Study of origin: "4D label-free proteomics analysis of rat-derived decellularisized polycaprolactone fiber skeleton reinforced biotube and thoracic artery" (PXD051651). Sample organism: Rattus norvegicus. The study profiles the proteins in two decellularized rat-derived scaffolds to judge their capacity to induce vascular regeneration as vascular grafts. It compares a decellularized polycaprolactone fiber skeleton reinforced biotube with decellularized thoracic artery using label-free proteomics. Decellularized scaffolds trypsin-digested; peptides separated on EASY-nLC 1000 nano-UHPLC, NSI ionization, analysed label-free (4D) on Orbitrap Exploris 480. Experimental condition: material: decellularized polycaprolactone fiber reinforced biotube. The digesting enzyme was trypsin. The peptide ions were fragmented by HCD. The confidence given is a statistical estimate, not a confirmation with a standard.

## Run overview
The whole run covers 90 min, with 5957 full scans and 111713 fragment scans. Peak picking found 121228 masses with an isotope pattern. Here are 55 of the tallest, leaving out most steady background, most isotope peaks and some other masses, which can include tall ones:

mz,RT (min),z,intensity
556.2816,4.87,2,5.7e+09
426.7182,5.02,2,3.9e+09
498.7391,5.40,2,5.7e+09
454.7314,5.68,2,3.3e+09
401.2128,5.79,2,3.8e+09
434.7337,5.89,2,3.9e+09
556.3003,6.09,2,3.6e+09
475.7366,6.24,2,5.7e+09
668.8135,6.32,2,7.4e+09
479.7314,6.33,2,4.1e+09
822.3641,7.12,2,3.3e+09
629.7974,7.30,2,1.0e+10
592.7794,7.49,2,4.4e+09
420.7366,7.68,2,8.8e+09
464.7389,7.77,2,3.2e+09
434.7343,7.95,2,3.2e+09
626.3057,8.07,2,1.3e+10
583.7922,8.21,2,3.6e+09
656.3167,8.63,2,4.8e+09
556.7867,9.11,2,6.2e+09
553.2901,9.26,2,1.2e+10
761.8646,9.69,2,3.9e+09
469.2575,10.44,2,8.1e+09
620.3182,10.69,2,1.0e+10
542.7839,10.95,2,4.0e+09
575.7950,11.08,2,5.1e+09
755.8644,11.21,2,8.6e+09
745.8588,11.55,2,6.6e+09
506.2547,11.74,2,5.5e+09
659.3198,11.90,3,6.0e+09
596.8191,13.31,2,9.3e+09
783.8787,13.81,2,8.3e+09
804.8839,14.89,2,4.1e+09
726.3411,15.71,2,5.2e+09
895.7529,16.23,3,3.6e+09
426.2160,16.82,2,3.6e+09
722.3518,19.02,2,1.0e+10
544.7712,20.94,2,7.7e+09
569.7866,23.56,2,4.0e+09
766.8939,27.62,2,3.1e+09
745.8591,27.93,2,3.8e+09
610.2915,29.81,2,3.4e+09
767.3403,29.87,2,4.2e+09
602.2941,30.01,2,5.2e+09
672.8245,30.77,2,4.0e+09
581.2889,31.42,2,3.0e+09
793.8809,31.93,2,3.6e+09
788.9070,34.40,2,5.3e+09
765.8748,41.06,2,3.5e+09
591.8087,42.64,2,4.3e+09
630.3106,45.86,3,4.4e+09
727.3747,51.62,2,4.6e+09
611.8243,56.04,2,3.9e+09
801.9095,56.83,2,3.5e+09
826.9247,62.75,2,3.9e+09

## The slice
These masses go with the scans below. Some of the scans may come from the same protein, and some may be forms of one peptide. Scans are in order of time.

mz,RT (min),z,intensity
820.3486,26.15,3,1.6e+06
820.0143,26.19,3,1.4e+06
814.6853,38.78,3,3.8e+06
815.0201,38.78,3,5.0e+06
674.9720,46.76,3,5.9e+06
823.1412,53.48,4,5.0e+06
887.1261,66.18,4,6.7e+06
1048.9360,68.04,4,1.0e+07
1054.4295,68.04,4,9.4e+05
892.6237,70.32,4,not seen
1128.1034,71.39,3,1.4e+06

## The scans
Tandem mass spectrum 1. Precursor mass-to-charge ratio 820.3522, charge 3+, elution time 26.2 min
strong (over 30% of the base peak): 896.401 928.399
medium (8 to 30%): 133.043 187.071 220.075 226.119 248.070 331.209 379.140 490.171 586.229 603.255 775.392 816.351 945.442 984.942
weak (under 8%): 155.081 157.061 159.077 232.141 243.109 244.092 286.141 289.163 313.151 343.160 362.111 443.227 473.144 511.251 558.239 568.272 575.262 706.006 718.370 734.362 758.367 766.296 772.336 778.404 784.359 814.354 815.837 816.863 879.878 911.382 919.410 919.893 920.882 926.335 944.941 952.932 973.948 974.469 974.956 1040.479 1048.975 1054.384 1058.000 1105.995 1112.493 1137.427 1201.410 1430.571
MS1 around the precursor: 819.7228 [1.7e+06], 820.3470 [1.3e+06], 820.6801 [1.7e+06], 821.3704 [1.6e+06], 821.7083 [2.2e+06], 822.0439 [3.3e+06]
Peptide candidates:
- C(+57.02)SNQLPQSITKM(+15.99)QC(+57.02)C(+57.02)C(+57.02)DVGR as its M+1 isotope, 0.99
Assignments: 232.14 y2, 331.21 y3, 766.30 y6, 926.34 y7, 1054.38 y8, 1201.41 y9, 1430.57 y11, 772.34 y12^2, 815.84 y13^2, 879.88 y14^2, 928.40 y15^2, 984.94 y16^2, 1048.98 y17^2, 1106.00 y18^2, 248.07 b2, 362.11 b3, 490.17 b4, 603.26 b5, 1137.43 y9-CH4SO, 896.40 y15-CH4SO^2, 919.89 y15-NH3^2, 473.14 b4-NH3, 586.23 b5-NH3, 1112.49 b10-NH3, 133.04 a1, 220.08 a2, 575.26 a5, 814.35 p-NH3^3, 226.12 int PQ, 243.11 int NQ, 313.15 int PQS, 443.23 int SNQL

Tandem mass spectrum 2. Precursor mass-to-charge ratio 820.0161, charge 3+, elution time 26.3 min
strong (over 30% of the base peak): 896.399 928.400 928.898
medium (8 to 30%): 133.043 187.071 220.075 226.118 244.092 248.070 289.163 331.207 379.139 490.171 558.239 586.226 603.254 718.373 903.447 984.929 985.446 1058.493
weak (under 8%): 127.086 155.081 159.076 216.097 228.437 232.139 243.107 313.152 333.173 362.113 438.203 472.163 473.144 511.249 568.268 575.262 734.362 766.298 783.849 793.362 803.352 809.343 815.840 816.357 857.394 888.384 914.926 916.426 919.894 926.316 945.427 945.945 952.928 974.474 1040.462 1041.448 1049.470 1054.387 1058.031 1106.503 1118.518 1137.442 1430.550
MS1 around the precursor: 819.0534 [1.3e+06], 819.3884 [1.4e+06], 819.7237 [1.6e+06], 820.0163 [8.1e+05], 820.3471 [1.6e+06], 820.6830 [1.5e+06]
Peptide candidates:
- C(+57.02)SNQLPQSITKM(+15.99)QC(+57.02)C(+57.02)C(+57.02)DVGR, 0.99
Assignments: 232.14 y2, 331.21 y3, 766.30 y6, 926.32 y7, 1054.39 y8, 1430.55 y11, 815.84 y13^2, 928.40 y15^2, 984.93 y16^2, 248.07 b2, 362.11 b3, 490.17 b4, 603.25 b5, 896.40 y15-CH4SO^2, 919.89 y15-NH3^2, 1040.46 y17-NH3^2, 472.16 b4-H2O, 473.14 b4-NH3, 586.23 b5-NH3, 133.04 a1, 220.08 a2, 575.26 a5, 313.15 int PQS, 928.90 y15^2+i

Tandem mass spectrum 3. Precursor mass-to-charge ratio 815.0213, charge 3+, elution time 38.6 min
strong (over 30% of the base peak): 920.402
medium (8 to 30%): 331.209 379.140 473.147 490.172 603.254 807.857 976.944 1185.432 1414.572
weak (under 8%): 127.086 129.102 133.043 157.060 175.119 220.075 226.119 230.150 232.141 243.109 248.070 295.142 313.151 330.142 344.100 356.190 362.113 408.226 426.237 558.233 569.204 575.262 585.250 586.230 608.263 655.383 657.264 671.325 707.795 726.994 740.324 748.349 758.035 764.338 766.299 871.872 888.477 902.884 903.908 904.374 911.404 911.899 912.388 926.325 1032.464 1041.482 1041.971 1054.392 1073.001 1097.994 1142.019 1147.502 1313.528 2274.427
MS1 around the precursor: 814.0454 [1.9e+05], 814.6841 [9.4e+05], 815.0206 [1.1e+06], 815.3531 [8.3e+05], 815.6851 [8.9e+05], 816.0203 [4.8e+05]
Peptide candidates:
- C(+57.02)SNQLPQSITKMQC(+57.02)C(+57.02)C(+57.02)DVGR as its M+1 isotope, 0.99
Assignments: 175.12 y1, 232.14 y2, 331.21 y3, 766.30 y6, 926.33 y7, 1054.39 y8, 1185.43 y9, 1313.53 y10, 657.26 y10^2, 1414.57 y11, 707.80 y11^2, 764.34 y12^2, 807.86 y13^2, 871.87 y14^2, 920.40 y15^2, 976.94 y16^2, 1097.99 y18^2, 248.07 b2, 362.11 b3, 490.17 b4, 603.25 b5, 911.40 y15-H2O^2, 911.90 y15-NH3^2, 1032.46 y17-NH3^2, 344.10 b3-H2O, 473.15 b4-NH3, 585.25 b5-H2O, 586.23 b5-NH3, 133.04 a1, 220.08 a2, 575.26 a5, 226.12 int PQ, 230.15 int TK, 243.11 int NQ, 295.14 int PQS-H2O, 313.15 int PQS, 330.14 int SNQ, 426.24 int LPQS, 655.38 int PQSITK

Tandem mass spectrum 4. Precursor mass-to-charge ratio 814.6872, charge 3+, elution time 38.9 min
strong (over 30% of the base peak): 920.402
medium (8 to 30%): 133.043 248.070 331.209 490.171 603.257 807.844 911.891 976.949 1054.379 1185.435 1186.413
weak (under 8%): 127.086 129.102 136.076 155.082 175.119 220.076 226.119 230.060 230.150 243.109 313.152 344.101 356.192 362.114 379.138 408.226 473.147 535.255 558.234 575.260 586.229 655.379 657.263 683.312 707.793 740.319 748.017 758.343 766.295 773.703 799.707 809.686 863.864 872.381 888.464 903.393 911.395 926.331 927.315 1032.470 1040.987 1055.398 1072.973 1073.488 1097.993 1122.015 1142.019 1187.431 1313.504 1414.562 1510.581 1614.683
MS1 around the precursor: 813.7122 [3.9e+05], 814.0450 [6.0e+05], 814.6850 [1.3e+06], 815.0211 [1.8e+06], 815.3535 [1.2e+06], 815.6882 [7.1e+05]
Against scan 2, the neutral mass is about 15.99 Da lighter. The peaks in common include scan 2's b2, b3, b4, b5, y3, y6, y7 and y8. Shifted by that mass, divided by the ion's charge: that scan's y11 to 1414.56, y13^2 to 807.84, y15^2 to 920.40, y16^2 to 976.95.
Peptide candidates:
- C(+57.02)SNQLPQSITKMQC(+57.02)C(+57.02)C(+57.02)DVGR, 0.99
Assignments: 175.12 y1, 331.21 y3, 766.30 y6, 926.33 y7, 1054.38 y8, 1185.44 y9, 1313.50 y10, 657.26 y10^2, 1414.56 y11, 707.79 y11^2, 1614.68 y13, 807.84 y13^2, 920.40 y15^2, 976.95 y16^2, 1040.99 y17^2, 1097.99 y18^2, 248.07 b2, 362.11 b3, 490.17 b4, 603.26 b5, 911.40 y15-H2O^2, 911.89 y15-NH3^2, 1032.47 y17-NH3^2, 230.06 b2-H2O, 344.10 b3-H2O, 473.15 b4-NH3, 586.23 b5-NH3, 133.04 a1, 220.08 a2, 575.26 a5, 226.12 int PQ, 230.15 int TK, 243.11 int NQ, 313.15 int PQS, 356.19 int NQL, 655.38 int PQSITK

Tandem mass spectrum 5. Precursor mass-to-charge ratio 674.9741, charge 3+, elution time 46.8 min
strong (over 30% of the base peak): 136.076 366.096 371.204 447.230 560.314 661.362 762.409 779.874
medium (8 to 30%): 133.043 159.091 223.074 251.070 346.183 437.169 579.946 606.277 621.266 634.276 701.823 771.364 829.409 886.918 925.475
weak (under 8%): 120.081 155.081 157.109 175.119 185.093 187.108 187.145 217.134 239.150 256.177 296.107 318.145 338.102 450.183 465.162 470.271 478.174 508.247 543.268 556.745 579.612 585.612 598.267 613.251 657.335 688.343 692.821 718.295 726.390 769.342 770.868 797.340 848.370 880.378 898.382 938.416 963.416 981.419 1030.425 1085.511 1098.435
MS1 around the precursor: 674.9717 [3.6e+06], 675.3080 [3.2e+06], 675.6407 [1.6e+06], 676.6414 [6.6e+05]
Peptide candidates:
- C(+47.98)VDVRPGYC(+57.02)YTTLTNGR, 0.85
Assignments: 175.12 y1, 346.18 y3, 447.23 y4, 560.31 y5, 661.36 y6, 762.41 y7, 925.48 y8, 1085.51 y9, 701.82 y12^2, 779.87 y13^2, 829.41 y14^2, 886.92 y15^2, 251.07 b2, 366.10 b3, 465.16 b4, 621.27 b5, 1098.44 b9, 157.11 y1-H2O, 692.82 y12-H2O^2, 770.87 y13-H2O^2, 771.36 y13-NH3^2, 223.07 a2, 338.10 a3, 437.17 a4, 155.08 int PG, 256.18 int VR, 318.15 int PGY, 371.20 int DVR, 470.27 int VDVR, 478.17 int PGYC(+57.02), 133.04 immonium C(cam), 136.08 immonium Y

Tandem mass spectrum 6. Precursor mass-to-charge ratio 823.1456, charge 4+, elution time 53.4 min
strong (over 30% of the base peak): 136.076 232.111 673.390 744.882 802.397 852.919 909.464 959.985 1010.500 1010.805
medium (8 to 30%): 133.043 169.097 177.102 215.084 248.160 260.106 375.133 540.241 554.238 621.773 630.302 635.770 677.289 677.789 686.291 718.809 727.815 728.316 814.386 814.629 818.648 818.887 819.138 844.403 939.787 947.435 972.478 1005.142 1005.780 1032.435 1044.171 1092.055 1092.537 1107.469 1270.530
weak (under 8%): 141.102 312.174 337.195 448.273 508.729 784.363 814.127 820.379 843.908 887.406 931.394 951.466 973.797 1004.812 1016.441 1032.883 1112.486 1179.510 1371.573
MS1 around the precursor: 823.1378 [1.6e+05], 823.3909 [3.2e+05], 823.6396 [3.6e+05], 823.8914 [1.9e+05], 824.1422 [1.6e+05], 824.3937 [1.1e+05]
Peptide candidates:
- C(+57.02)VDVRPGYC(+57.02)YTTLTN(+0.98)GRC(+57.02)SNQLPQSITK, 0.90
Assignments: 248.16 y2, 448.27 y4, 673.39 y6, 337.20 y6^2, 744.88 y13^2, 802.40 y14^2, 852.92 y15^2, 909.46 y16^2, 959.99 y17^2, 1010.50 y18^2, 1092.06 y19^2, 887.41 y23^3, 972.48 y25^3, 1010.81 y26^3, 260.11 b2, 375.13 b3, 630.30 b5, 784.36 b7, 947.44 b8, 1107.47 b9, 554.24 b9^2, 1270.53 b10, 635.77 b10^2, 1371.57 b11, 686.29 b11^2, 843.91 y15-H2O^2, 844.40 y15-NH3^2, 951.47 y17-NH3^2, 677.29 b11-H2O^2, 677.79 b11-NH3^2, 727.82 b12-H2O^2, 728.32 b12-NH3^2, 1179.51 b20-H2O^2, 133.04 a1, 232.11 a2, 818.65 p-H2O^4, 818.89 p-NH3^4, 136.08 immonium Y, 819.14 p-NH3^4+i

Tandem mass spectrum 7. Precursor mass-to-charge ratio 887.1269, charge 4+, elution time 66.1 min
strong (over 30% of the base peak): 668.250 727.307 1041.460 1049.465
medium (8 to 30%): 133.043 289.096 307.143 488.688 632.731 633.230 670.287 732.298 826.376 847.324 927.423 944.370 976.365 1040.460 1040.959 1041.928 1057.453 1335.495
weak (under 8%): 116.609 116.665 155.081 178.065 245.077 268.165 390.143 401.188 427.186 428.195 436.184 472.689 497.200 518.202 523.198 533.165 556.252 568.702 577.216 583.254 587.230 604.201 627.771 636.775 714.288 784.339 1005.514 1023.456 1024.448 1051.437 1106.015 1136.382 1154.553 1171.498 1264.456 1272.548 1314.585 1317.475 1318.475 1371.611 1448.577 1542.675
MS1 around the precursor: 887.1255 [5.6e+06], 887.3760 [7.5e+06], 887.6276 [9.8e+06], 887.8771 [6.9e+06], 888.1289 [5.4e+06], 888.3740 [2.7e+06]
Peptide candidates:
- TGAC(+57.02)QDVDEC(+57.02)QAIPGLC(+57.02)QGGNC(+57.02)INTVGSFEC(+57.02)K, 0.99
Assignments: 307.14 y2, 436.18 y3, 583.25 y4, 670.29 y5, 727.31 y6, 826.38 y7, 927.42 y8, 1041.46 y9, 1154.55 y10, 1314.59 y11, 1542.68 y14, 1049.47 y19^2, 390.14 b4, 518.20 b5, 633.23 b6, 732.30 b7, 847.32 b8, 976.37 b9, 1264.46 b11, 1335.50 b12, 1448.58 b13, 1023.46 y9-H2O, 1024.45 y9-NH3, 1040.46 y19-H2O^2, 714.29 b7-H2O, 1317.48 b12-H2O, 1318.48 b12-NH3, 155.08 int PG, 245.08 int DE, 268.17 int IPG, 289.10 int C(+57.02)Q, 428.20 int PGLC(+57.02), 533.17 int DEC(+57.02)Q, 556.25 int PGLC(+57.02)Q, 133.04 immonium C(cam), 1040.96 y19-H2O^2+i

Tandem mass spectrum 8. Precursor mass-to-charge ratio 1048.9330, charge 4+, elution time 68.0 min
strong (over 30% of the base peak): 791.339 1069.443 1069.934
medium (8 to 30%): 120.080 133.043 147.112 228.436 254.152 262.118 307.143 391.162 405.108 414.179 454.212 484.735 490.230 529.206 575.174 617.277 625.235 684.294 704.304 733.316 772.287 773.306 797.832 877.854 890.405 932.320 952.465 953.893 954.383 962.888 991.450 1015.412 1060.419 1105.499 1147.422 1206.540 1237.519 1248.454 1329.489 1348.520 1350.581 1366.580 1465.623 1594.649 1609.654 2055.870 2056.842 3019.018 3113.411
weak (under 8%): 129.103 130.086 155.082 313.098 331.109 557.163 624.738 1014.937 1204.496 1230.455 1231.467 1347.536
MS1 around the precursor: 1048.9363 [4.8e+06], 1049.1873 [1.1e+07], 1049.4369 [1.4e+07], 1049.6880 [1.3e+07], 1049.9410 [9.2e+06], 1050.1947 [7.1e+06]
Peptide candidates:
- FNEVSQKC(+57.02)EDIDEC(+57.02)STIPGVC(+57.02)DGGEC(+57.02)TNTVSSYFC(+57.02)K, 0.99
Assignments: 147.11 y1, 307.14 y2, 454.21 y3, 617.28 y4, 704.30 y5, 791.34 y6, 890.41 y7, 991.45 y8, 1105.50 y9, 1206.54 y10, 1366.58 y11, 1609.65 y14, 1069.44 y19^2, 262.12 b2, 391.16 b3, 490.23 b4, 1237.52 b10, 1350.58 b11, 1465.62 b12, 733.32 b12^2, 1594.65 b13, 797.83 b13^2, 877.85 b14^2, 2055.87 b17, 129.10 y1-H2O, 130.09 y1-NH3, 1060.42 y19-H2O^2, 962.89 b16-H2O^2, 155.08 int PG, 254.15 int PGV, 405.11 int C(+57.02)ED, 414.18 int PGVC(+57.02), 529.21 int PGVC(+57.02)D, 120.08 immonium F, 133.04 immonium C(cam)

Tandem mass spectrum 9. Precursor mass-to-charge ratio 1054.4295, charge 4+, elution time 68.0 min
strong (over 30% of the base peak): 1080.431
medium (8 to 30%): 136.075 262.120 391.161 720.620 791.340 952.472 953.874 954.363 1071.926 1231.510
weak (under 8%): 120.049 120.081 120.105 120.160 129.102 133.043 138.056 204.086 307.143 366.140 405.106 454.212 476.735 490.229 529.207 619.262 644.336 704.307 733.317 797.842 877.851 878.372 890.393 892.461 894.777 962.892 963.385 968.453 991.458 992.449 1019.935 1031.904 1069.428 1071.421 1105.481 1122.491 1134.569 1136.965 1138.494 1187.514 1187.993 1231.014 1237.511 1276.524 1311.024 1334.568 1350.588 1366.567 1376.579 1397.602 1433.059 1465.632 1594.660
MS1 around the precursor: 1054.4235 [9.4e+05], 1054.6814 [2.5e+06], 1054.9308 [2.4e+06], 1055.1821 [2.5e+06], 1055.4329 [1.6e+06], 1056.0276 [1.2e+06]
Against scan 8, this peptide measures about 21.99 Da heavier. The peaks in common include that scan's y2, y3, y5, y6, y7, y8, y9 and y11. Moved by the same mass, divided by the ion's charge: that scan's y19^2 to 1080.43.
Peptide candidates:
- FNEVSQKC(+57.02)EDIDEC(+57.02)STIPGVC(+57.02)DGGEC(+57.02)TNTVSSYFC(+57.02)K, carrying a sodium ion in place of a proton (+21.982 Da) at an undetermined site, 0.90
Assignments: 307.14 y2, 454.21 y3, 704.31 y5, 791.34 y6, 890.39 y7, 991.46 y8, 1105.48 y9, 1366.57 y11, 1031.90 y18^2, 1080.43 y19^2, 1136.97 y20^2, 1187.51 y21^2, 1231.01 y22^2, 1311.02 y23^2, 1433.06 y25^2, 262.12 b2, 391.16 b3, 490.23 b4, 1122.49 b9, 1237.51 b10, 619.26 b10^2, 1350.59 b11, 1465.63 b12, 733.32 b12^2, 1594.66 b13, 797.84 b13^2, 877.85 b14^2, 129.10 y1-H2O, 1071.42 y19-H2O^2, 1071.93 y19-NH3^2, 962.89 b16-H2O^2, 963.39 b16-NH3^2, 1019.94 b17-NH3^2, 405.11 int C(+57.02)ED, 120.08 immonium F, 133.04 immonium C(cam), 136.08 immonium Y, 1231.51 y22^2+i

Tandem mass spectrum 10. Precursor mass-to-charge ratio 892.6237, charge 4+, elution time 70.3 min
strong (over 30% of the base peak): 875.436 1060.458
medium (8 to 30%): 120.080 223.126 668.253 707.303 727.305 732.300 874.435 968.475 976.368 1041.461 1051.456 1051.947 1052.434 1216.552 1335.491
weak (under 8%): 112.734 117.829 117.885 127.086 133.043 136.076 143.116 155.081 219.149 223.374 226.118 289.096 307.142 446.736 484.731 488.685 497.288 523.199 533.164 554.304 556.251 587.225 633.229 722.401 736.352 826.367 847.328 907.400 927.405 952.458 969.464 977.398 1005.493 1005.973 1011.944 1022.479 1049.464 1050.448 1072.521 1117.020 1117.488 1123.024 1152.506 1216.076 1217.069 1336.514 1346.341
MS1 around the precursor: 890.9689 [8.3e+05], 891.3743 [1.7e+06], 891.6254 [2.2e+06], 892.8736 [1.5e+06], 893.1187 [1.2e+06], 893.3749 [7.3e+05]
Peptide candidates: not identified

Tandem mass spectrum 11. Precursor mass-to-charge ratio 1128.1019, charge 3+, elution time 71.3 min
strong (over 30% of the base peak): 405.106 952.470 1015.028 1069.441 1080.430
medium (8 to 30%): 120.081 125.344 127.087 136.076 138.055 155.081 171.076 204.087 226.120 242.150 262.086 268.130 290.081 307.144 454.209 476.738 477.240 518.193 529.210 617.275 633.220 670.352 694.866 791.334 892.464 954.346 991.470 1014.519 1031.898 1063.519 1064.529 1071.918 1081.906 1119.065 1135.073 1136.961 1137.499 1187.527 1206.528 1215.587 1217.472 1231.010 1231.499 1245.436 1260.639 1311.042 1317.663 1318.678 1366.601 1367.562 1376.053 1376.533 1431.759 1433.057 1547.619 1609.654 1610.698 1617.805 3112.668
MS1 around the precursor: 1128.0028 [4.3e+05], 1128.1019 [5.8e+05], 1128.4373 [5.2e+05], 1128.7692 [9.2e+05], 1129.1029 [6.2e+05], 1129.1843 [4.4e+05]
Against scan 9, the neutral mass is about 832.41 Da lighter. The peaks in common include that scan's y6, y8, y18^2, y19^2, y20^2, y22^2, y23^2 and y25^2. Shifted by that mass: that scan's b9 to 290.08 (b2 here), b10 to 405.11 (b3 here), b11 to 518.19 (b4 here), b12 to 633.22 (b5 here).
Peptide candidates:
- C(+57.02)EDIDEC(+57.02)STIPGVC(+57.02)DGGEC(+57.02)TNTVSSYFC(+57.02)K with a sodium ion in place of a proton (+21.982 Da) (unlocalised), 0.90
Assignments: 307.14 y2, 454.21 y3, 617.28 y4, 791.33 y6, 991.47 y8, 1206.53 y10, 1366.60 y11, 1609.65 y14, 1031.90 y18^2, 1080.43 y19^2, 1136.96 y20^2, 1231.01 y22^2, 1311.04 y23^2, 1433.06 y25^2, 290.08 b2, 405.11 b3, 518.19 b4, 633.22 b5, 1071.92 y19-NH3^2, 262.09 a2, 120.08 immonium F, 136.08 immonium Y

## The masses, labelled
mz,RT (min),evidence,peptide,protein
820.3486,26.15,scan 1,C(+57.02)SNQLPQSITKM(+15.99)QC(+57.02)C(+57.02)C(+57.02)DVGR as its M+1 isotope,Fbn1
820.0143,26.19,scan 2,C(+57.02)SNQLPQSITKM(+15.99)QC(+57.02)C(+57.02)C(+57.02)DVGR,Fbn1
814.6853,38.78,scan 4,C(+57.02)SNQLPQSITKMQC(+57.02)C(+57.02)C(+57.02)DVGR,Fbn1
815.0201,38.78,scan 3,C(+57.02)SNQLPQSITKMQC(+57.02)C(+57.02)C(+57.02)DVGR as its M+1 isotope,Fbn1
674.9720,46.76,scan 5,C(+47.98)VDVRPGYC(+57.02)YTTLTNGR,Fbn1
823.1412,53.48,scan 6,C(+57.02)VDVRPGYC(+57.02)YTTLTN(+0.98)GRC(+57.02)SNQLPQSITK,Fbn1
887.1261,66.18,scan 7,TGAC(+57.02)QDVDEC(+57.02)QAIPGLC(+57.02)QGGNC(+57.02)INTVGSFEC(+57.02)K,Fbn1
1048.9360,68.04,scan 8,FNEVSQKC(+57.02)EDIDEC(+57.02)STIPGVC(+57.02)DGGEC(+57.02)TNTVSSYFC(+57.02)K,Fbn1
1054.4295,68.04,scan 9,"FNEVSQKC(+57.02)EDIDEC(+57.02)STIPGVC(+57.02)DGGEC(+57.02)TNTVSSYFC(+57.02)K and a sodium ion in place of a proton (+21.982 Da), position not fixed by the fragments",Fbn1
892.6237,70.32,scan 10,unknown,-
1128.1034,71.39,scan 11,C(+57.02)EDIDEC(+57.02)STIPGVC(+57.02)DGGEC(+57.02)TNTVSSYFC(+57.02)K + a sodium ion in place of a proton (+21.982 Da) (site open),Fbn1

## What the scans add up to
- Scans 1, 2, 3, 4, 5, 6, 7, 8, 9 and 11: 6 peptides of Fibrillin-1 (Fbn1, A6HPX0). These scans cover residues 241-272, 279-314 and 328-364 of its 2872 residues.